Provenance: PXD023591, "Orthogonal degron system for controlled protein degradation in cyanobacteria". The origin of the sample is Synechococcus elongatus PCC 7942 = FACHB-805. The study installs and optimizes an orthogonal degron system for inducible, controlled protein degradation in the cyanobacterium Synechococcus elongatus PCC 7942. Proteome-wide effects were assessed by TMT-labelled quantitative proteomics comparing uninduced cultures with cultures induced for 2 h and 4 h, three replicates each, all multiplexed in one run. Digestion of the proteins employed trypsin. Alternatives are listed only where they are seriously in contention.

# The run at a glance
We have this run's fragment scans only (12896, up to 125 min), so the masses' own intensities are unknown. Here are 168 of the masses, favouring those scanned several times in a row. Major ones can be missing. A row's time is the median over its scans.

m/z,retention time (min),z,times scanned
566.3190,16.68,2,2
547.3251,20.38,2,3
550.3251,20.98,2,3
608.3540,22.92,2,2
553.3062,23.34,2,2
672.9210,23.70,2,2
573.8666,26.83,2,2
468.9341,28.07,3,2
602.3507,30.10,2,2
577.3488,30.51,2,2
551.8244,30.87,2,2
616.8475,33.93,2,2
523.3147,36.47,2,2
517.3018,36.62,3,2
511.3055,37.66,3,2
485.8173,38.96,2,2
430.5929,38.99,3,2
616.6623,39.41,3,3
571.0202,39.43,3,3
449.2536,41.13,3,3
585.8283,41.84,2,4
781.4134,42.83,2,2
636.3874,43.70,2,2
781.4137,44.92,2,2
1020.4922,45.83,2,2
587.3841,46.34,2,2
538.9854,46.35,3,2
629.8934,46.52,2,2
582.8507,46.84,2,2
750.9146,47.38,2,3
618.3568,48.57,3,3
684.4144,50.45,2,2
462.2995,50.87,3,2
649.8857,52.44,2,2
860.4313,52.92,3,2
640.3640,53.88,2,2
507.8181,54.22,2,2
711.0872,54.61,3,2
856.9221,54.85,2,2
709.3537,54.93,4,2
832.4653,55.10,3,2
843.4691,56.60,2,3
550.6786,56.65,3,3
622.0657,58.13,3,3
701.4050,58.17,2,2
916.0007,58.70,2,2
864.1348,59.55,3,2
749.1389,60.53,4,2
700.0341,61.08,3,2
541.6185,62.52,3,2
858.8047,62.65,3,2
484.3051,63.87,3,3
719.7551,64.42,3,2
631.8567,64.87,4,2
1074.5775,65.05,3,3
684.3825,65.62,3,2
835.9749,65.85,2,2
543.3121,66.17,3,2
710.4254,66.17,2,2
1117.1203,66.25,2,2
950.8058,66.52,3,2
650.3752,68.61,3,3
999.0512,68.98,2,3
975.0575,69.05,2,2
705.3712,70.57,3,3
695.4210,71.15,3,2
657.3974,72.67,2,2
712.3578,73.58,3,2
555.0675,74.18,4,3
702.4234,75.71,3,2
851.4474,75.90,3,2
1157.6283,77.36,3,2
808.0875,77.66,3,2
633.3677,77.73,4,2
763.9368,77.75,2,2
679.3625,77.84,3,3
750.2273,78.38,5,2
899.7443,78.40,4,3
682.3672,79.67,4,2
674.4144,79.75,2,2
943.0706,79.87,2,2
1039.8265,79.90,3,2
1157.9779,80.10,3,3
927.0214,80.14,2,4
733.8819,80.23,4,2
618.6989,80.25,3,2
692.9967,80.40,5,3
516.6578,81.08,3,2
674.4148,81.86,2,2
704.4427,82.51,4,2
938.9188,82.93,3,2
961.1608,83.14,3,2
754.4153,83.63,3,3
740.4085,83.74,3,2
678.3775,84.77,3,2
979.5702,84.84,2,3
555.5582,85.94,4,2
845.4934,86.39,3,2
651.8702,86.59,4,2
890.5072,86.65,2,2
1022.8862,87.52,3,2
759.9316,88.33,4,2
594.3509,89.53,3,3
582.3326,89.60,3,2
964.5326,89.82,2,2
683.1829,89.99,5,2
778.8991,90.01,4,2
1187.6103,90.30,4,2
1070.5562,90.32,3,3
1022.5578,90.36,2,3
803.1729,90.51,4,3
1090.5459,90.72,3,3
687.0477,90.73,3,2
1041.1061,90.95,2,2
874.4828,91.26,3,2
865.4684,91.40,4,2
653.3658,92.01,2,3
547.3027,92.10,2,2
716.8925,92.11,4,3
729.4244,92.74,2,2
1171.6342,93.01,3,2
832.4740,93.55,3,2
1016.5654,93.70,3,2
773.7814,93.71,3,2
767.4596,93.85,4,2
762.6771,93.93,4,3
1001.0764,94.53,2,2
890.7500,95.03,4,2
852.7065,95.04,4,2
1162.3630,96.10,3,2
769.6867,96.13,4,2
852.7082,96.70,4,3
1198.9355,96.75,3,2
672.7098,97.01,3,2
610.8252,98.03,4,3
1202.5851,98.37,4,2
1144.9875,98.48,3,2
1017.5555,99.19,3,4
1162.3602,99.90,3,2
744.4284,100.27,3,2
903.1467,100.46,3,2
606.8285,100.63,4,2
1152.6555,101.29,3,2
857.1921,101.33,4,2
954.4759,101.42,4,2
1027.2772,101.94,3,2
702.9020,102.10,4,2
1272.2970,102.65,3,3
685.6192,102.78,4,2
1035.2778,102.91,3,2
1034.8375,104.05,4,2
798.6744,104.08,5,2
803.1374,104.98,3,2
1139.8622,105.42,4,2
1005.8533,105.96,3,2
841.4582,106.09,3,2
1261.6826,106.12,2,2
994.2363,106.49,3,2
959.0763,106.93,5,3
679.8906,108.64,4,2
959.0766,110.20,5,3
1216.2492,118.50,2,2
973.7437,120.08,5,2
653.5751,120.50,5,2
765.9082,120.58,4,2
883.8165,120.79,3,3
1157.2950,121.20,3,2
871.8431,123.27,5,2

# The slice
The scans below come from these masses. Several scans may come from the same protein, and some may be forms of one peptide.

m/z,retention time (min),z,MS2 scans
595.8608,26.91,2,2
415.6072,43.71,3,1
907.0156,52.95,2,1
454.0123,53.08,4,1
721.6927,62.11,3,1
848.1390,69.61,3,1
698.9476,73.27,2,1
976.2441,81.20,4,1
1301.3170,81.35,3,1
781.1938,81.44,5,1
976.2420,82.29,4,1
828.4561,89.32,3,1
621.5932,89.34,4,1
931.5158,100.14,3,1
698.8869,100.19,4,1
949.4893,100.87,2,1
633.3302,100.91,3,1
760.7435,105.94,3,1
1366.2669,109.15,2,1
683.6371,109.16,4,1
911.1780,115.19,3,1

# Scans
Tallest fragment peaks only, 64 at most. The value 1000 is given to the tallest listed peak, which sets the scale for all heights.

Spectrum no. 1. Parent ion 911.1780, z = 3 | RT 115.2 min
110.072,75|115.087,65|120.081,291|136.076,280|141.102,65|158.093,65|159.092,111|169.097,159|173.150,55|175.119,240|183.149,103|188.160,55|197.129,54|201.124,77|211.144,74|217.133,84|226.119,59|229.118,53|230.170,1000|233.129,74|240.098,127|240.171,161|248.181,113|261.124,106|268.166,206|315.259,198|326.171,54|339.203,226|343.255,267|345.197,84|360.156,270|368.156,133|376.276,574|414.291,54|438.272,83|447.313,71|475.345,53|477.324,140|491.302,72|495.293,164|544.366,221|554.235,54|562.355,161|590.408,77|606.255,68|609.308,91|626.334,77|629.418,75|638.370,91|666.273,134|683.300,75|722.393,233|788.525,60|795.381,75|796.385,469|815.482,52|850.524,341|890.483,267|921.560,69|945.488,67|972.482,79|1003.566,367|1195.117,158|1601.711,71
What each peak is:
y_1 +K(+229.16) 376.276
y_2 +T 477.324
y_3 +I 590.408
y_5 +PY 850.524
y_6 +A 921.560
b_3 +(+229.16)-SYE 609.308
b_4 +L 722.393
b_6 +PA 890.483
b_7 +L 1003.566
PFD internal 360.156
imm(F) 120.081
imm(Y) 136.076
intact tag 230.170
Interpretation: (+229.16)-SYELPALPFDYTALAPYITK(+229.16)
Chance of being right: 90%

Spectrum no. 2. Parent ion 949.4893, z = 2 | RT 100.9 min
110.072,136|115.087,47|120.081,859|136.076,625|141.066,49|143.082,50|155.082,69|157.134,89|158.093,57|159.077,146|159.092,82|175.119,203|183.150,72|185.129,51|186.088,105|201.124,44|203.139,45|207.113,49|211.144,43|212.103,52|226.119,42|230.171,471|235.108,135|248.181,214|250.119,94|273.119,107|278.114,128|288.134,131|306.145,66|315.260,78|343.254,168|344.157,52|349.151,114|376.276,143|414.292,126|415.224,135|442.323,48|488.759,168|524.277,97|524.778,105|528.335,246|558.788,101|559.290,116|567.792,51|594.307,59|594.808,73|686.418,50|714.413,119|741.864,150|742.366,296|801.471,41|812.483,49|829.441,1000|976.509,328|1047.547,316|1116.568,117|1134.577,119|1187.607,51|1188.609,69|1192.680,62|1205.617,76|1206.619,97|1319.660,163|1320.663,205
What each peak is:
y_2 +IA 203.139
b_1 +(+229.16)-L 343.254
b_2 +A 414.292
b_3 +N 528.335
b_4 +W 714.413
b_5 +D 829.441
b_6 +F 976.509
b_7 +A 1047.547
b_8 +S 1134.577
b_9 +A 1205.617
b_10 +N 1319.660
y_2-H2O 185.129
b_8-H2O 1116.568
b_9-H2O 1187.607
a_1 315.260
a_4 686.418
AA-CO internal 115.087
AS-H2O internal 141.066
AA internal 143.082
AN-CO internal 158.093
AS internal 159.077
AN internal 186.088
YA-CO internal 207.113
YA internal 235.108
NY-CO internal 250.119
SAN internal 273.119
NY internal 278.114
FAS-H2O internal 288.134
FAS internal 306.145
ASAN internal 344.157
ANY internal 349.151
imm(F) 120.081
imm(Y) 136.076
imm(W) 159.092
intact tag 230.171
b_9-H2O+i 1188.609
b_9+i 1206.619
b_10+i 1320.663
Interpretation: (+229.16)-LANWDFASANYAAAIA
Chance of being right: 99%

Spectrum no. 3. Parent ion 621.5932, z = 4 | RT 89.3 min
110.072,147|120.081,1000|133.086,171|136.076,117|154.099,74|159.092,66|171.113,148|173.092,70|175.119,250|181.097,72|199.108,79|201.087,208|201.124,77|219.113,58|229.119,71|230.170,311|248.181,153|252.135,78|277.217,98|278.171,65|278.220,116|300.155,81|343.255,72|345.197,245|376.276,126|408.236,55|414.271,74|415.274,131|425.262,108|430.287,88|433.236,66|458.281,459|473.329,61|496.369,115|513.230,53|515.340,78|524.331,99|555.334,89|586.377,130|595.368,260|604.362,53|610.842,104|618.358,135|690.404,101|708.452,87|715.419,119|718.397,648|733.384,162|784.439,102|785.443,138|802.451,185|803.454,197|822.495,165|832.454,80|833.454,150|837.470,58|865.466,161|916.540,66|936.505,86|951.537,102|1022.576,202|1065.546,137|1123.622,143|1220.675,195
What each peak is:
y_1 +R 175.119
y_3 +HI 425.262
y_4 +V 524.331
y_5 +A 595.368
y_6 +I 708.452
y_7 +N 822.495
y_8 +E 951.537
y_9 +A 1022.576
y_10 +T 1123.622
y_11 +P 1220.675
y_11^2 610.842
b_1 +(+229.16)-D 345.197
b_2 +I 458.281
b_3 +P 555.334
b_4 +Y 718.397
b_5 +F 865.466
b_6 +A 936.505
b_7 +E 1065.546
y_3-NH3 408.236
a_2 430.287
a_4 690.404
a_5 837.470
AV internal 171.113
TA internal 173.092
PT-H2O internal 181.097
PT internal 199.108
AE internal 201.087
EV-CO internal 201.124
FA internal 219.113
EV internal 229.119
AEV internal 300.155
PTAEN internal 513.230
imm(H) 110.072
imm(F) 120.081
imm(Y) 136.076
intact tag 230.170
Interpretation: (+229.16)-DIPYFAEVVPTAENIAVHIR
Chance of being right: 99%

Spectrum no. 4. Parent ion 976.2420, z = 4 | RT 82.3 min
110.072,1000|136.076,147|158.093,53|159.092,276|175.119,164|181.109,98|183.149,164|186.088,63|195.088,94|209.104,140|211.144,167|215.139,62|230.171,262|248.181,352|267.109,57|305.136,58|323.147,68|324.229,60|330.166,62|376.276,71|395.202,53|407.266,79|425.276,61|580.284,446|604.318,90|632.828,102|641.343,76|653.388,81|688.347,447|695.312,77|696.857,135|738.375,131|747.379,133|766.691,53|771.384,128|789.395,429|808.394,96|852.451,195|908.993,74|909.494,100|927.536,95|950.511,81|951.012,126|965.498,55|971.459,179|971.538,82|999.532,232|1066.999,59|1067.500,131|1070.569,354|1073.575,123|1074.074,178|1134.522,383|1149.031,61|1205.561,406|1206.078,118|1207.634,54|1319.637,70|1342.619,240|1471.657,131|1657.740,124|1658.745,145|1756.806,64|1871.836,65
What each peak is:
y_1 +R 175.119
y_4 +YQN 580.284
y_5 +D 695.312
y_6 +L 808.394
y_7 +Y 971.459
y_8 +Y 1134.522
y_9 +A 1205.561
y_10 +H 1342.619
y_11 +E 1471.657
y_12 +W 1657.740
y_13 +V 1756.806
y_14 +D 1871.836
y_18^3 771.384
b_5 688.347
b_6 +T 789.395
b_8 +PI 999.532
b_9 +A 1070.569
b_10 +H 1207.634
b_10^2 604.318
b_11^2 +G 632.828
b_12^2 +Q 696.857
b_13^2 +T 747.379
b_15^2 +PL 852.451
b_16^2 +L 908.993
b_19^2 +TID 1073.575
y_1-NH3 158.093
b_13-H2O^2 738.375
b_17-H2O^2 950.511
a_8 971.538
AH-CO internal 181.109
PI-CO internal 183.149
NA internal 186.088
HG internal 195.088
AH internal 209.104
PI internal 211.144
LT internal 215.139
EH internal 267.109
HGQ internal 323.147
PLL internal 324.229
TID internal 330.166
TPLL internal 425.276
PLLTID internal 653.388
imm(H) 110.072
imm(Y) 136.076
imm(W) 159.092
intact tag 230.171
b_16^2+i 909.494
b_17-H2O^2+i 951.012
b_19^2+i 1074.074
y_12+i 1658.745
Interpretation: (+229.16)-TGNADTPIAHGQTPLLTIDVWEHAYYLDYQNR
Chance of being right: 99%

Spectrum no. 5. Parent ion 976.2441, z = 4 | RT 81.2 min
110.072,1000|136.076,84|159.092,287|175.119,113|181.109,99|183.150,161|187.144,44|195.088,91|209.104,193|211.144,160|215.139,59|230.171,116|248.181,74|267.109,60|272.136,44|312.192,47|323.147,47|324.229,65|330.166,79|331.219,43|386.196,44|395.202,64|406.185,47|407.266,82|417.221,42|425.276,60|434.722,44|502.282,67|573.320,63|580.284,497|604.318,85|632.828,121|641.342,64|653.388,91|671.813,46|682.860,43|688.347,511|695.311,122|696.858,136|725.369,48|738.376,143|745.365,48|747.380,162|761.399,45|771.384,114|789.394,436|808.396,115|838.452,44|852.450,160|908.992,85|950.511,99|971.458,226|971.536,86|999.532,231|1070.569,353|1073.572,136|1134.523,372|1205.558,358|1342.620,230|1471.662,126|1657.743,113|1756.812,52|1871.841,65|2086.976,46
Same precursor as scan 4. The peaks in common include scan 4's y_8, y_9, y_10, y_11, y_12, y_13, y_14 and y_18^3.
What each peak is:
y_1 +R 175.119
y_3 +QN 417.221
y_4 +Y 580.284
y_5 +D 695.311
y_6 +L 808.396
y_7 +Y 971.458
y_8 +Y 1134.523
y_9 +A 1205.558
y_10 +H 1342.620
y_10^2 671.813
y_11 +E 1471.662
y_12 +W 1657.743
y_13 +V 1756.812
y_14 +D 1871.841
y_18^3 771.384
b_1 +(+229.16)-T 331.219
b_3 +GN 502.282
b_4 +A 573.320
b_5 +D 688.347
b_6 +T 789.394
b_8 +PI 999.532
b_9 +A 1070.569
b_10^2 +H 604.318
b_11^2 +G 632.828
b_12^2 +Q 696.858
b_13^2 +T 747.380
b_15^2 +PL 852.450
b_16^2 +L 908.992
b_19^2 +TID 1073.572
y_2-NH3 272.136
b_13-H2O^2 738.376
b_17-H2O^2 950.511
a_6 761.399
a_8 971.536
AH-CO internal 181.109
PI-CO internal 183.150
LT-CO internal 187.144
HG internal 195.088
AH internal 209.104
PI internal 211.144
LT internal 215.139
EH internal 267.109
TPI internal 312.192
HGQ internal 323.147
PLL internal 324.229
TID internal 330.166
TPLL internal 425.276
PLLTID internal 653.388
imm(H) 110.072
imm(Y) 136.076
imm(W) 159.092
intact tag 230.171
Interpretation: (+229.16)-TGNADTPIAHGQTPLLTIDVWEHAYYLDYQNR
Chance of being right: 99%

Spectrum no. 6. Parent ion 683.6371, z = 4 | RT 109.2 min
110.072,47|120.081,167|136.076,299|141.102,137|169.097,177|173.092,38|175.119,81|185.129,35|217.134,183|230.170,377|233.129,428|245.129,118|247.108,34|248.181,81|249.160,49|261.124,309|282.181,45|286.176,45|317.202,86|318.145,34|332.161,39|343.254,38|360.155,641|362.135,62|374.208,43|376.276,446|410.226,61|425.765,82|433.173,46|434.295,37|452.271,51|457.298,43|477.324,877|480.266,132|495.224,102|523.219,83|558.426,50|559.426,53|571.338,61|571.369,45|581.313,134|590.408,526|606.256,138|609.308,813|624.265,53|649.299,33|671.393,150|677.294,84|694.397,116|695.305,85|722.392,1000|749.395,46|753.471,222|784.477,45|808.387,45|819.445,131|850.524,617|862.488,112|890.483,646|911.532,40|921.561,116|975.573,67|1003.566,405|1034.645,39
Same neutral mass as scan 1, in a different charge state, but 6 min earlier. The peaks in common include that scan's b_4, b_6, b_7, y_1, y_2, y_3, y_5 and y_6.
What each peak is:
y_1 +K(+229.16) 376.276
y_2 +T 477.324
y_3 +I 590.408
y_4 +Y 753.471
y_5 +P 850.524
y_5^2 425.765
y_6 +A 921.561
y_7 +L 1034.645
b_1 +(+229.16)-S 317.202
b_2 +Y 480.266
b_3 +E 609.308
b_4 +L 722.392
b_5 +P 819.445
b_6 +A 890.483
b_7 +L 1003.566
a_2 452.271
a_3 581.313
a_4 694.397
a_6 862.488
a_7 975.573
PA-CO internal 141.102
PA internal 169.097
TA internal 173.092
AL internal 185.129
PF-CO internal 217.134
PY-CO internal 233.129
PF internal 245.129
PY internal 261.124
LPA internal 282.181
TAL internal 286.176
APY internal 332.161
PFD internal 360.155
PYI internal 374.208
PFDY internal 523.219
PFDYT internal 624.265
PFDYTA internal 695.305
imm(F) 120.081
imm(Y) 136.076
intact tag 230.170
Interpretation: (+229.16)-SYELPALPFDYTALAPYITK(+229.16)
Chance of being right: 90%

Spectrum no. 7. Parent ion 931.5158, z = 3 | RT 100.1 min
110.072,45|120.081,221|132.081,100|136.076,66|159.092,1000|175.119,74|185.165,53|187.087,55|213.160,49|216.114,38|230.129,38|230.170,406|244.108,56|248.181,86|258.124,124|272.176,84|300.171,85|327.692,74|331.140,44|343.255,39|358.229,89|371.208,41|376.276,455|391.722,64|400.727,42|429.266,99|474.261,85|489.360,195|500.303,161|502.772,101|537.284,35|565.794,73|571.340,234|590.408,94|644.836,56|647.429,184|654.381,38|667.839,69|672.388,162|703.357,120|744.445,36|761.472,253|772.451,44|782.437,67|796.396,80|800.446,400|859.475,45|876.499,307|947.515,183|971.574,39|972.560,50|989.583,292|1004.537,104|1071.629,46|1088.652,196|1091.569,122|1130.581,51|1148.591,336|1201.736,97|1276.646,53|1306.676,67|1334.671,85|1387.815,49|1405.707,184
What each peak is:
y_1 +K(+229.16) 376.276
y_2 +L 489.360
y_3 +T 590.408
y_4 +G 647.429
y_5 +N 761.472
y_6 +D 876.499
y_7 +L 989.583
y_8 +V 1088.652
y_9 +L 1201.736
y_10 +W 1387.815
b_1 +(+229.16)-Q 358.229
b_2 +A 429.266
b_3 +A 500.303
b_4 +A 571.340
b_5 +T 672.388
b_6 +Q 800.446
b_7 +F 947.515
b_8 +G 1004.537
b_9 +S 1091.569
b_10 +G 1148.591
b_11 +W 1334.671
b_12 +A 1405.707
y_5-NH3 744.445
y_6-NH3 859.475
y_7-H2O 971.574
y_7-NH3 972.560
y_8-NH3 1071.629
b_5-H2O 654.381
b_6-H2O 782.437
b_10-H2O 1130.581
a_6 772.451
a_11 1306.676
LV-CO internal 185.165
LV internal 213.160
GW-CO internal 216.114
WA-CO internal 230.129
GW internal 244.108
WA internal 258.124
WL-CO internal 272.176
WL internal 300.171
SGW internal 331.140
AWL internal 371.208
imm(F) 120.081
imm(W) 159.092
intact tag 230.170
Interpretation: (+229.16)-QAAATQFGSGWAWLVLDNGTLK(+229.16)
Chance of being right: 99%

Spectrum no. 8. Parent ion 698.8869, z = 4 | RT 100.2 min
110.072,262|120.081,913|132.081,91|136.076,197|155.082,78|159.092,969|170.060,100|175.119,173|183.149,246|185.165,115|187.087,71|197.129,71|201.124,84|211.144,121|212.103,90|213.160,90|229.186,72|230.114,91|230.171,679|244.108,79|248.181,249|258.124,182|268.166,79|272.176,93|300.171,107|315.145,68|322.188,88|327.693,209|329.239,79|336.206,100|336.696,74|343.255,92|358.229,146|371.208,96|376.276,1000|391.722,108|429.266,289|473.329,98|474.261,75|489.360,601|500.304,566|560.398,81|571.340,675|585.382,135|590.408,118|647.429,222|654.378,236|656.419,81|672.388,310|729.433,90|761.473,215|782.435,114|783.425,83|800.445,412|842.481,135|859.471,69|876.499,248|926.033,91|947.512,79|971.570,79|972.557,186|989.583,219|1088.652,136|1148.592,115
The same neutral mass as scan 7, in a different charge state and at about the same time. Recurring here: that scan's y_1, y_2, y_3, y_4, y_5, y_6, y_7 and y_8.
What each peak is:
y_1 +K(+229.16) 376.276
y_2 +L 489.360
y_3 +T 590.408
y_4 +G 647.429
y_5 +N 761.473
y_6 +D 876.499
y_7 +L 989.583
y_8 +V 1088.652
b_1 +(+229.16)-Q 358.229
b_2 +A 429.266
b_3 +A 500.304
b_4 +A 571.340
b_5 +T 672.388
b_6 +Q 800.445
b_7 +F 947.512
b_10 +GSG 1148.592
y_6-NH3 859.471
y_7-H2O 971.570
y_7-NH3 972.557
y_13-H2O^2 842.481
b_5-H2O 654.378
b_6-H2O 782.435
b_6-NH3 783.425
LV-CO internal 185.165
TQ-H2O internal 212.103
LV internal 213.160
TQ internal 230.114
GW internal 244.108
WA internal 258.124
WL-CO internal 272.176
WL internal 300.171
GWA internal 315.145
AWL internal 371.208
imm(F) 120.081
imm(W) 159.092
intact tag 230.171
Interpretation: (+229.16)-QAAATQFGSGWAWLVLDNGTLK(+229.16)
Chance of being right: 99%

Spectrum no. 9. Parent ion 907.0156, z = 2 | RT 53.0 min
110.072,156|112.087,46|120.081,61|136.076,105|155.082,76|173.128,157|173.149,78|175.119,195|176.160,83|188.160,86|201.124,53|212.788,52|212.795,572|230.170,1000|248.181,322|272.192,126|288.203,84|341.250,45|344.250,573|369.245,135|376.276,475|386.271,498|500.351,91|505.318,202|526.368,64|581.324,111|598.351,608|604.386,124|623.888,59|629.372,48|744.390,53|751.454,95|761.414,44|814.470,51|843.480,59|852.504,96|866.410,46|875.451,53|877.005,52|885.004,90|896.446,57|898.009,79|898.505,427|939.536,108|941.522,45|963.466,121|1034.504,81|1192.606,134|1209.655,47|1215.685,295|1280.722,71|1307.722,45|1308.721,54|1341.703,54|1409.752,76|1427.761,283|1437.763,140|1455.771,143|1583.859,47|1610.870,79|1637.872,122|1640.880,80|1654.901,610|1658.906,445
What each peak is:
y_1 +K(+229.16) 376.276
y_2 +E 505.318
y_3 +V 604.386
y_4 +F 751.454
y_5 +T 852.504
y_6 +S 939.536
y_8 +YI 1215.685
y_10 +PD 1427.761
b_1 +(+229.16)-R 386.271
b_3 +PD 598.351
b_4 +Y 761.414
b_8 1209.655
b_9 +V 1308.721
b_10 +E 1437.763
y_10-H2O 1409.752
b_3-NH3 581.324
b_4-NH3 744.390
a_9 1280.722
precursor-H2O^2 898.009
precursor-NH3^2 898.505
imm(R-NH3) 112.087
imm(F) 120.081
imm(Y) 136.076
intact tag 230.170
Interpretation: (+229.16)-RPDYISTFVEK(+229.16)
Chance of being right: 99%

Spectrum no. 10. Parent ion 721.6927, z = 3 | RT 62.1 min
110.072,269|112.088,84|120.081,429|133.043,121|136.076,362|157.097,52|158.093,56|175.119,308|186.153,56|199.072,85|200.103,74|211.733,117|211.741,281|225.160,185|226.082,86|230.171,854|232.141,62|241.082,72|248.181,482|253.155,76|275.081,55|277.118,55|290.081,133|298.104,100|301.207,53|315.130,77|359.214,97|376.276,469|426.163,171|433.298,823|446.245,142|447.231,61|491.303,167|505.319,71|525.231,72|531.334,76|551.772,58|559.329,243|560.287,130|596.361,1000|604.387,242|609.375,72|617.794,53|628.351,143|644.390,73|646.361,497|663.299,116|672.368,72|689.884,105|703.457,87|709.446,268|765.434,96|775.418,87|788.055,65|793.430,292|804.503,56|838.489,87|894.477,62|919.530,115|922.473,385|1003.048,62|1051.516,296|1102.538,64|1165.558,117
What each peak is:
y_1 +K(+229.16) 376.276
y_2 +G 433.298
y_3 +Y 596.361
y_4 +I 709.446
y_5 +E 838.489
b_1 +(+229.16)-E 359.214
b_2 +S 446.245
b_3 +L 559.329
b_4 +S 646.361
b_5 +F 793.430
b_6 +E 922.473
b_7 +E 1051.516
b_8 +N 1165.558
b_4-H2O 628.351
b_5-H2O 775.418
a_3 531.334
a_5 765.434
a_6 894.477
NC(+57.02) internal 275.081
FE internal 277.118
C(+57.02)E internal 290.081
imm(F) 120.081
imm(C(cam)) 133.043
imm(Y) 136.076
intact tag 230.171
Interpretation: (+229.16)-ESLSFEENC(+57.02)EIYGK(+229.16)
Chance of being right: 99%

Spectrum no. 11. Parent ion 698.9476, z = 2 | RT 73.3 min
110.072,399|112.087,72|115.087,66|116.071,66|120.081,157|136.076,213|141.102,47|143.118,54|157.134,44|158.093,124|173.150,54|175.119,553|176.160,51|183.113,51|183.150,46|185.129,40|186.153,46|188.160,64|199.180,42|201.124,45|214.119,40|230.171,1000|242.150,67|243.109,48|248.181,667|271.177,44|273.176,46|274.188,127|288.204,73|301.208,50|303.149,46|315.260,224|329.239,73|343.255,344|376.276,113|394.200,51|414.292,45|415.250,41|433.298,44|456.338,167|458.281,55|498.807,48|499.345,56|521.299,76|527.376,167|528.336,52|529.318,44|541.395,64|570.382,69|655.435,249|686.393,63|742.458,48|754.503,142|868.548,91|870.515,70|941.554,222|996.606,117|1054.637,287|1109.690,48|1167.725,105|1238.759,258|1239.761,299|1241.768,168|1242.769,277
What each peak is:
y_1 +R 175.119
y_2 +I 288.204
y_6 742.458
y_7 +Q 870.515
y_8 +A 941.554
y_9 +L 1054.637
b_1 +(+229.16)-L 343.255
b_2 +L 456.338
b_3 +A 527.376
b_4 +Q 655.435
b_5 +V 754.503
b_6 +N 868.548
b_7 +Q 996.606
b_8 +L 1109.690
y_1-NH3 158.093
y_2-NH3 271.177
a_1 315.260
imm(R-NH3) 112.087
intact tag 230.171
Interpretation: (+229.16)-LLAQVNQLIR
Chance of being right: 99%

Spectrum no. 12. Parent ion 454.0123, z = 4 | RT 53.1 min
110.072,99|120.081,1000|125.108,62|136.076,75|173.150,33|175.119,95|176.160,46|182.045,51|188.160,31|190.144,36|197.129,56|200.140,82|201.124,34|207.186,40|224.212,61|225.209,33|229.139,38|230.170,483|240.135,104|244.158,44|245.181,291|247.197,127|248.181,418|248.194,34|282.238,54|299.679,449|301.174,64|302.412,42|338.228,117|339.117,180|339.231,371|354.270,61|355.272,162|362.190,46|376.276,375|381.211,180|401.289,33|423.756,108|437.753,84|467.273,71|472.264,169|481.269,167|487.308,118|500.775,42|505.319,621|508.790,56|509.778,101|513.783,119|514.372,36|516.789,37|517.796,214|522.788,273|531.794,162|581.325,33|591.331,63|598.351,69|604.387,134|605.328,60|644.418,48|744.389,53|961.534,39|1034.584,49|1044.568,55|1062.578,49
The same neutral mass as scan 9, at another charge and at about the same time. Shared peaks include scan 9's b_3, y_1, y_2 and y_3.
What each peak is:
y_1 +K(+229.16) 376.276
y_2 +E 505.319
y_3 +V 604.387
b_3 +(+229.16)-RPD 598.351
b_3^2 299.679
b_4^2 +Y 381.211
b_5^2 +I 437.753
b_6 +S 961.534
b_6^2 481.269
b_7 +T 1062.578
b_7^2 531.794
b_8^2 +F 605.328
y_2-H2O 487.308
y_2-H2O^2 244.158
b_3-NH3 581.325
b_4-NH3 744.389
b_6-H2O^2 472.264
b_7-H2O 1044.568
b_7-H2O^2 522.788
a_7 1034.584
IS internal 201.124
imm(F) 120.081
imm(Y) 136.076
intact tag 230.170
Interpretation: (+229.16)-RPDYISTFVEK(+229.16)
Chance of being right: 99%

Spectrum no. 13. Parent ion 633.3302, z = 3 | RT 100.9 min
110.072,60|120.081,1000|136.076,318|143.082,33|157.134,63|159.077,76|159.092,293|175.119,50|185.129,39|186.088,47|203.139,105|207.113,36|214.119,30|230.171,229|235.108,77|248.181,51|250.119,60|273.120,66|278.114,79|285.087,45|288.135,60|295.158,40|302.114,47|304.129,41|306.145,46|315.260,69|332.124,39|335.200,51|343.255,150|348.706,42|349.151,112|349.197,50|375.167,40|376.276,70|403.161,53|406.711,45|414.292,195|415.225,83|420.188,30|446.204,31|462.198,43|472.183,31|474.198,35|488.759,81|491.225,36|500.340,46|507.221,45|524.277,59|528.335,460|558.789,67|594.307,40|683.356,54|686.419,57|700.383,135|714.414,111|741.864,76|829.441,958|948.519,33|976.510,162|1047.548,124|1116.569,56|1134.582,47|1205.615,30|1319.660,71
The same neutral mass as scan 2, in a different charge state and at about the same time. Shared peaks include scan 2's b_4, b_5, b_6, b_7, b_8, b_9, b_10 and y_2.
What each peak is:
y_2 +IA 203.139
b_1 +(+229.16)-L 343.255
b_2 +A 414.292
b_3 +N 528.335
b_4 +W 714.414
b_5 +D 829.441
b_6 +F 976.510
b_7 +A 1047.548
b_8 +S 1134.582
b_9 +A 1205.615
b_10 +N 1319.660
y_2-H2O 185.129
b_8-H2O 1116.569
a_1 315.260
a_3 500.340
a_4 686.419
a_6 948.519
AA internal 143.082
AS internal 159.077
AN internal 186.088
YA-CO internal 207.113
AAA internal 214.119
YA internal 235.108
NY-CO internal 250.119
SAN internal 273.120
NY internal 278.114
FAS-H2O internal 288.135
WD internal 302.114
FAS internal 306.145
ANY internal 349.151
ANYA internal 420.188
imm(F) 120.081
imm(Y) 136.076
imm(W) 159.092
intact tag 230.171
Interpretation: (+229.16)-LANWDFASANYAAAIA
Chance of being right: 99%

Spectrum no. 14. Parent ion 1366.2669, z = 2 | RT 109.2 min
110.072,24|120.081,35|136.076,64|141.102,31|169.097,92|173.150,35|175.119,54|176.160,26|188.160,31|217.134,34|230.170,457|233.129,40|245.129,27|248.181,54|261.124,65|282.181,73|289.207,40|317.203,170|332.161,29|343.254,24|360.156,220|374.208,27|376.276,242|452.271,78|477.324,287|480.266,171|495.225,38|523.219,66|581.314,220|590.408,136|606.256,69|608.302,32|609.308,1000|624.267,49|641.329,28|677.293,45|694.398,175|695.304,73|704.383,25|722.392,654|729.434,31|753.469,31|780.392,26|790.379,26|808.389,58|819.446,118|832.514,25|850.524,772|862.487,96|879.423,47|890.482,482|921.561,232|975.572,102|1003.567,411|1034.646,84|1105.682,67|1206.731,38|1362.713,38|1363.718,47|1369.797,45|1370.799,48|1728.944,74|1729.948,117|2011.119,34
Same neutral mass as scan 6, at another charge and at about the same time. The peaks in common include scan 6's b_7, y_1, y_2, y_3, y_4, y_5, y_6 and y_7.
What each peak is:
y_1 +K(+229.16) 376.276
y_2 +T 477.324
y_3 +I 590.408
y_4 +Y 753.469
y_5 +P 850.524
y_6 +A 921.561
y_7 +L 1034.646
y_8 +A 1105.682
y_9 +T 1206.731
y_10 +Y 1369.797
y_13 +PFD 1728.944
b_1 +(+229.16)-S 317.203
b_2 +Y 480.266
b_3 +E 609.308
b_4 +L 722.392
b_5 +P 819.446
b_6 +A 890.482
b_7 +L 1003.567
b_10 +PFD 1362.713
y_5-H2O 832.514
b_4-H2O 704.383
a_1 289.207
a_2 452.271
a_3 581.314
a_4 694.398
a_6 862.487
a_7 975.572
PA-CO internal 141.102
PA internal 169.097
PF-CO internal 217.134
PY-CO internal 233.129
PF internal 245.129
PY internal 261.124
LPA internal 282.181
APY internal 332.161
PFD internal 360.156
PYI internal 374.208
PFDY internal 523.219
PFDYT internal 624.267
PALPFD internal 641.329
PFDYTA internal 695.304
imm(F) 120.081
imm(Y) 136.076
intact tag 230.170
b_10+i 1363.718
y_10+i 1370.799
y_13+i 1729.948
Interpretation: (+229.16)-SYELPALPFDYTALAPYITK(+229.16)
Chance of being right: 90%

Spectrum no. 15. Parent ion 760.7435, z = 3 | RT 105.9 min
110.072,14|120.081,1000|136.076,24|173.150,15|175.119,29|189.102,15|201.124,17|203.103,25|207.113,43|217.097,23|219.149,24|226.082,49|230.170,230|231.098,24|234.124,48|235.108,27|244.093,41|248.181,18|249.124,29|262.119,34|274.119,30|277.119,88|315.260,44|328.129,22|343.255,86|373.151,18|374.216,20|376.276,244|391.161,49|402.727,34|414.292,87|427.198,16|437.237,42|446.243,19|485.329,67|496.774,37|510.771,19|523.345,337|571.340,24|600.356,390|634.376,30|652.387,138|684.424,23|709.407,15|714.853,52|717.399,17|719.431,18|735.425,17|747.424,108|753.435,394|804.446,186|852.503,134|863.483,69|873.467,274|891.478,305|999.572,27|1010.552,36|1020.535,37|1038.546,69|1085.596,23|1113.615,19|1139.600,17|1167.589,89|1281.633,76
What each peak is:
y_1 +K(+229.16) 376.276
y_2 +F 523.345
y_3 +E 652.387
y_4 +T 753.435
y_5 +V 852.503
y_6 +F 999.572
y_7 +N 1113.615
b_1 +(+229.16)-I 343.255
b_2 +A 414.292
b_3 +A 485.329
b_4 +D 600.356
b_5 +F 747.424
b_6 +G 804.446
b_7 +S 891.478
b_8 +F 1038.546
b_9 +E 1167.589
b_10 +N 1281.633
y_3-H2O 634.376
y_4-H2O 735.425
b_7-H2O 873.467
b_8-H2O 1020.535
a_1 315.260
a_5 719.431
a_7 863.483
a_8 1010.552
a_9 1139.600
VT internal 201.124
TE-CO internal 203.103
SF-CO internal 207.113
SF-H2O internal 217.097
EN-H2O internal 226.082
TE internal 231.098
NF-CO internal 234.124
SF internal 235.108
EN internal 244.093
FE-CO internal 249.124
NF internal 262.119
FE internal 277.119
FEN-H2O internal 373.151
FEN internal 391.161
imm(F) 120.081
intact tag 230.170
Interpretation: (+229.16)-IAADFGSFENFVTEFK(+229.16)
Chance of being right: 90%

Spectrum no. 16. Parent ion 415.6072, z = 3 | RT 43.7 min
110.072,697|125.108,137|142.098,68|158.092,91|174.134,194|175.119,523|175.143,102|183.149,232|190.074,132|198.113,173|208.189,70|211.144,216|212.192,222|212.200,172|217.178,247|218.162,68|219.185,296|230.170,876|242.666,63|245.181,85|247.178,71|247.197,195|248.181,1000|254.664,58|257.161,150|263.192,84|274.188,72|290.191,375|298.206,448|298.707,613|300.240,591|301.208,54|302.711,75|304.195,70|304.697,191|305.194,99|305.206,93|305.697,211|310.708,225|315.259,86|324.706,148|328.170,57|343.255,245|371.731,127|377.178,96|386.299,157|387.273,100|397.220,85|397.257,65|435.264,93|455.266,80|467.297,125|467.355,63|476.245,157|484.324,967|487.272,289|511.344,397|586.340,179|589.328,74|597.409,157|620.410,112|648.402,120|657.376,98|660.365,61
What each peak is:
y_1 +R 175.119
y_2 +V 274.188
y_3 +I 387.273
y_4 +P 484.324
y_4^2 242.666
y_5 +L 597.409
b_1 +(+229.16)-L 343.255
b_3 +AP 511.344
b_4 +H 648.402
b_4^2 324.706
y_1-NH3 158.092
y_2-NH3 257.161
y_4-NH3 467.297
a_1 315.259
a_2 386.299
a_4 620.410
imm(H) 110.072
intact tag 230.170
Interpretation: (+229.16)-LAPHLPIVR
Chance of being right: 99%
Looks chimeric with: (+229.16)-DAAVAIVSDR (3+), giving y_3 377.178, y_4 476.245, b_3 487.272, b_4 586.340, y_5 589.328, b_5 657.376, y_6 660.365

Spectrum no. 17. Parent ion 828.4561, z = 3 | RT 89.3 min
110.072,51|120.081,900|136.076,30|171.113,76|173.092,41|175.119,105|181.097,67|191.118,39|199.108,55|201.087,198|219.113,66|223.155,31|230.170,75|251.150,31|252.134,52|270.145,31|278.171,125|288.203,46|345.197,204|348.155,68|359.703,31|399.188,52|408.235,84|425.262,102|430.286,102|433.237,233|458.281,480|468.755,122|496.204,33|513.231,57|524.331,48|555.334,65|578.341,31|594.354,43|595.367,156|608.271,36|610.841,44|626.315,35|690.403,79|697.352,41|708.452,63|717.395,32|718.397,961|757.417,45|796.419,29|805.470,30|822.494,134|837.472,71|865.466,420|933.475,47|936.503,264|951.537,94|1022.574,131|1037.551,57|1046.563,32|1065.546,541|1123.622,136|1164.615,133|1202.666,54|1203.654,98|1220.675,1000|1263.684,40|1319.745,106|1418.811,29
Same neutral mass as scan 3, at another charge and at about the same time. The peaks in common include that scan's y_5, y_6, y_7, y_8, y_9, y_10, y_11 and y_11^2.
What each peak is:
y_1 +R 175.119
y_2 +I 288.203
y_3 +H 425.262
y_4 +V 524.331
y_5 +A 595.367
y_6 +I 708.452
y_7 +N 822.494
y_8 +E 951.537
y_9 +A 1022.574
y_10 +T 1123.622
y_11 +P 1220.675
y_11^2 610.841
y_12 +V 1319.745
y_13 +V 1418.811
b_1 +(+229.16)-D 345.197
b_2 +I 458.281
b_3 +P 555.334
b_4 +Y 718.397
b_5 +F 865.466
b_6 +A 936.503
b_7 +E 1065.546
b_8 +V 1164.615
b_9 +V 1263.684
y_3-NH3 408.235
y_5-NH3 578.341
y_7-NH3 805.470
y_11-H2O 1202.666
y_11-NH3 1203.654
a_2 430.286
a_4 690.403
a_5 837.472
a_7 1037.551
AV internal 171.113
TA internal 173.092
PT-H2O internal 181.097
FA-CO internal 191.118
PT internal 199.108
AE internal 201.087
FA internal 219.113
HI-CO internal 223.155
HI internal 251.150
PTA-H2O internal 252.134
PTA internal 270.145
FAE internal 348.155
PTAE internal 399.188
PTAEN internal 513.231
PYFAE internal 608.271
PTAENI internal 626.315
imm(H) 110.072
imm(F) 120.081
imm(Y) 136.076
intact tag 230.170
Interpretation: (+229.16)-DIPYFAEVVPTAENIAVHIR
Chance of being right: 99%

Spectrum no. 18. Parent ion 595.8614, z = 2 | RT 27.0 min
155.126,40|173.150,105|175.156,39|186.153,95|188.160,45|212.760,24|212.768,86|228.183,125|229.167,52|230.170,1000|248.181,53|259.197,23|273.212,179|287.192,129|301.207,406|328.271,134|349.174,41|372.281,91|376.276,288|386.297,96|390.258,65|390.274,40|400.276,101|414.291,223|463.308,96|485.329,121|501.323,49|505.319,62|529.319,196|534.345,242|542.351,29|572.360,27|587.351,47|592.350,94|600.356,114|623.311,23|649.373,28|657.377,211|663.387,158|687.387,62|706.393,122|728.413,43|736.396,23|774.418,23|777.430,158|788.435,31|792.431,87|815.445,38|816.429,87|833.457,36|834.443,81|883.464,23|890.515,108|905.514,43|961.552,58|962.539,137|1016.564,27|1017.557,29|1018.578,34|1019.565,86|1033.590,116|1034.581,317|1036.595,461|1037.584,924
What each peak is:
y_1 +K(+229.16) 376.276
y_2 +S 463.308
y_3 +A 534.345
y_4 +D 649.373
y_5 +G 706.393
y_6 +A 777.430
y_7 +I 890.515
b_1 +(+229.16)-A 301.207
b_2 +I 414.291
b_3 +A 485.329
b_4 +G 542.351
b_5 +D 657.377
b_6 +A 728.413
b_7 +S 815.445
a_1 273.212
a_2 386.297
precursor-NH3^2 587.351
intact tag 230.170
Interpretation: (+229.16)-AIAGDASK(+229.16)
Chance of being right: 99%

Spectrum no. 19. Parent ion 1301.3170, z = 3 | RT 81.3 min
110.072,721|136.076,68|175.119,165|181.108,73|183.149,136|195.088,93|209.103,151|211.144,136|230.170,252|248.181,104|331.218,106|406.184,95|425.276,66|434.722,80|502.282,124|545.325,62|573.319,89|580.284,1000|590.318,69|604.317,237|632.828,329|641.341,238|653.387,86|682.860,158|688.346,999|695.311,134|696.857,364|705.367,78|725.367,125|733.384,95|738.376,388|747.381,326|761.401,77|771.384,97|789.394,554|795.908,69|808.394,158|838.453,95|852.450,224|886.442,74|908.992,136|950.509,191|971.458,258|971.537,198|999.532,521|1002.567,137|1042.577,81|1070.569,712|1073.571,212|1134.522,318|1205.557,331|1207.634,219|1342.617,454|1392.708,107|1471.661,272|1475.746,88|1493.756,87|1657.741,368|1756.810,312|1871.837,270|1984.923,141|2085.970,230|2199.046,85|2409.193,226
The same neutral mass as scan 4, at another charge. Recurring here: scan 4's y_7, y_8, y_9, y_10, y_11, y_12, y_13 and y_14.
What each peak is:
y_1 +R 175.119
y_4 +YQN 580.284
y_5 +D 695.311
y_6 +L 808.394
y_7 +Y 971.458
y_8 +Y 1134.522
y_9 +A 1205.557
y_10 +H 1342.617
y_11 +E 1471.661
y_12 +W 1657.741
y_13 +V 1756.810
y_14 +D 1871.837
y_15 +I 1984.923
y_16 +T 2085.970
y_17 +L 2199.046
y_19 +PL 2409.193
b_1 +(+229.16)-T 331.218
b_3 +GN 502.282
b_4 +A 573.319
b_5 +D 688.346
b_6 +T 789.394
b_7 +P 886.442
b_8 +I 999.532
b_9 +A 1070.569
b_10 +H 1207.634
b_10^2 604.317
b_11^2 +G 632.828
b_12 +Q 1392.708
b_12^2 696.857
b_13 +T 1493.756
b_13^2 747.381
b_14^2 +P 795.908
b_15^2 +L 852.450
b_16^2 +L 908.992
b_19^2 +TID 1073.571
b_6-H2O 771.384
b_13-H2O 1475.746
b_13-H2O^2 738.376
b_17-H2O^2 950.509
a_4 545.325
a_6 761.401
a_8 971.537
a_9 1042.577
AH-CO internal 181.108
PI-CO internal 183.149
HG internal 195.088
AH internal 209.103
PI internal 211.144
TPLL internal 425.276
PLLTID internal 653.387
imm(H) 110.072
imm(Y) 136.076
intact tag 230.170
Interpretation: (+229.16)-TGNADTPIAHGQTPLLTIDVWEHAYYLDYQNR
Chance of being right: 99%

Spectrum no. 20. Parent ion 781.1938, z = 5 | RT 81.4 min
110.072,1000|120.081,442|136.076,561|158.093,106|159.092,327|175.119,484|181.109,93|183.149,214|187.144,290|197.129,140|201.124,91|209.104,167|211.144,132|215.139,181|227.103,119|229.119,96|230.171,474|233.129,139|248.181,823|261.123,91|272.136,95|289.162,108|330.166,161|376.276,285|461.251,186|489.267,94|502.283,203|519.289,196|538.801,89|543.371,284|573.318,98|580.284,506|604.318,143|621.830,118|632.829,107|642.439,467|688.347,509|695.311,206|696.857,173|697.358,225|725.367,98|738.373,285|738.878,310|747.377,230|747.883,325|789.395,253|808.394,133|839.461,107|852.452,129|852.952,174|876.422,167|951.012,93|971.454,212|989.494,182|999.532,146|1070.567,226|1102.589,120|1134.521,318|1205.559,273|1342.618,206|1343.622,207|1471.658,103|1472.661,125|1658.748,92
The same neutral mass as scan 19, in a different charge state and at about the same time. Recurring here: scan 19's y_4, y_5, y_6, y_7, y_8, y_9, y_10 and y_11.
What each peak is:
y_1 +R 175.119
y_2 +N 289.162
y_4 +YQ 580.284
y_5 +D 695.311
y_6 +L 808.394
y_7 +Y 971.454
y_8 +Y 1134.521
y_9 +A 1205.559
y_10 +H 1342.618
y_11 +E 1471.658
b_3 +(+229.16)-TGN 502.283
b_4 +A 573.318
b_5 +D 688.347
b_6 +T 789.395
b_8 +PI 999.532
b_9 +A 1070.567
b_10^2 +H 604.318
b_11^2 +G 632.829
b_12^2 +Q 696.857
b_13^2 +T 747.377
b_15^2 +PL 852.452
y_1-NH3 158.093
y_2-NH3 272.136
b_13-H2O^2 738.373
AH-CO internal 181.109
PI-CO internal 183.149
LT-CO internal 187.144
LT-H2O internal 197.129
ID-CO internal 201.124
AH internal 209.104
PI internal 211.144
LT internal 215.139
ID internal 229.119
TID internal 330.166
imm(H) 110.072
imm(Y) 136.076
imm(W) 159.092
intact tag 230.171
b_12^2+i 697.358
b_13-H2O^2+i 738.878
b_13^2+i 747.883
b_15^2+i 852.952
y_10+i 1343.622
y_11+i 1472.661
Interpretation: (+229.16)-TGNADTPIAHGQTPLLTIDVWEHAYYLDYQNR
Chance of being right: 99%

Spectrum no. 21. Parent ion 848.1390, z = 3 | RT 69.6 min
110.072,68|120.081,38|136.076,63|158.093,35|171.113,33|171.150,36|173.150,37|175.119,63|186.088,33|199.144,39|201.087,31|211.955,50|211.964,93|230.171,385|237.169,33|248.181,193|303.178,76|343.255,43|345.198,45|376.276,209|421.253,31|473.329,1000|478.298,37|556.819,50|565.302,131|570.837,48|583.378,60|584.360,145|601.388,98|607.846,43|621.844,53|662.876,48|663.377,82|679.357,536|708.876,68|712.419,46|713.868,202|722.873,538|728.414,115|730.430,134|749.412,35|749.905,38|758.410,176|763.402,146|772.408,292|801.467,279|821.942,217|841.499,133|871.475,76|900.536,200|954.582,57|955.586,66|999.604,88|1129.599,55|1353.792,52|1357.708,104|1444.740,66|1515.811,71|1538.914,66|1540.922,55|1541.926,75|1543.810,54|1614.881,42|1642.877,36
What each peak is:
y_1 +K(+229.16) 376.276
y_2 +P 473.329
y_2^2 237.169
y_3 +Q 601.388
y_4 +E 730.430
y_5 +A 801.467
y_6 +V 900.536
y_7 +V 999.604
b_1 +(+229.16)-D 345.198
b_8 1129.599
b_8^2 565.302
b_9^2 +L 621.844
b_10 +D 1357.708
b_10^2 679.357
b_11 +S 1444.740
b_11^2 722.873
b_12 +V 1543.810
b_12^2 772.408
b_13 +V 1642.877
b_13^2 821.942
b_14^2 +V 871.475
y_3-H2O 583.378
y_3-NH3 584.360
y_4-H2O 712.419
b_11-H2O^2 713.868
b_12-H2O^2 763.402
a_12 1515.811
a_13 1614.881
IG internal 171.113
VV-CO internal 171.150
VV internal 199.144
AE internal 201.087
intact tag 230.171
Interpretation: (+229.16)-DRGWTIGNLDSVVVAEQPK(+229.16)
Chance of being right: 99%

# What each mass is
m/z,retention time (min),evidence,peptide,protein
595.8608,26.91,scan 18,(+229.16)-AIAGDASK(+229.16),sodB
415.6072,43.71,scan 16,(+229.16)-LAPHLPIVR,"6-carboxy-5,6,7,8-tetrahydropterin synthase (Q8KPQ0)"
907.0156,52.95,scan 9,(+229.16)-RPDYISTFVEK(+229.16),sodB
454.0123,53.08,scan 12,(+229.16)-RPDYISTFVEK(+229.16),sodB
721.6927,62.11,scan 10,(+229.16)-ESLSFEENC(+57.02)EIYGK(+229.16),"6-carboxy-5,6,7,8-tetrahydropterin synthase (Q8KPQ0)"
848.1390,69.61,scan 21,(+229.16)-DRGWTIGNLDSVVVAEQPK(+229.16),ispF
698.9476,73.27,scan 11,(+229.16)-LLAQVNQLIR,ispF
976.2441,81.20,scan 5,(+229.16)-TGNADTPIAHGQTPLLTIDVWEHAYYLDYQNR,sodB
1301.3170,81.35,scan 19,(+229.16)-TGNADTPIAHGQTPLLTIDVWEHAYYLDYQNR,sodB
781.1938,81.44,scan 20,(+229.16)-TGNADTPIAHGQTPLLTIDVWEHAYYLDYQNR,sodB
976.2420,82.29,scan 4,(+229.16)-TGNADTPIAHGQTPLLTIDVWEHAYYLDYQNR,sodB
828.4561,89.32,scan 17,(+229.16)-DIPYFAEVVPTAENIAVHIR,"6-carboxy-5,6,7,8-tetrahydropterin synthase (Q8KPQ0)"
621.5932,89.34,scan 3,(+229.16)-DIPYFAEVVPTAENIAVHIR,"6-carboxy-5,6,7,8-tetrahydropterin synthase (Q8KPQ0)"
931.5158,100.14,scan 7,(+229.16)-QAAATQFGSGWAWLVLDNGTLK(+229.16),sodB
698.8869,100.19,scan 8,(+229.16)-QAAATQFGSGWAWLVLDNGTLK(+229.16),sodB
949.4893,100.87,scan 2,(+229.16)-LANWDFASANYAAAIA,sodB
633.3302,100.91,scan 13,(+229.16)-LANWDFASANYAAAIA,sodB
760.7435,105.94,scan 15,(+229.16)-IAADFGSFENFVTEFK(+229.16),sodB
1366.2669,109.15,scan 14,(+229.16)-SYELPALPFDYTALAPYITK(+229.16),sodB
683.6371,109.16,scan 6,(+229.16)-SYELPALPFDYTALAPYITK(+229.16),sodB
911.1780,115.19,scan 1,(+229.16)-SYELPALPFDYTALAPYITK(+229.16),sodB

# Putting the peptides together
- Scans 1, 2, 4, 5, 6, 7, 8, 9, 12, 13, 14, 15, 18, 19 and 20: 7 peptides of Superoxide dismutase [Fe] (sodB, P18655). These scans cover residues 2-21, 59-66, 102-139 and 143-201 of its 201 residues.
- Scans 3, 10, 16 and 17: 3 peptides of 6-carboxy-5,6,7,8-tetrahydropterin synthase (SEF0045, Q8KPQ0). These scans cover residues 121-129, 166-179 and 233-252 of its 300 residues.
- Scans 11 and 21: 2 peptides of 2-C-methyl-D-erythritol 2,4-cyclodiphosphate synthase (ispF, Q31P19). These scans cover residues 79-107 of its 160 residues.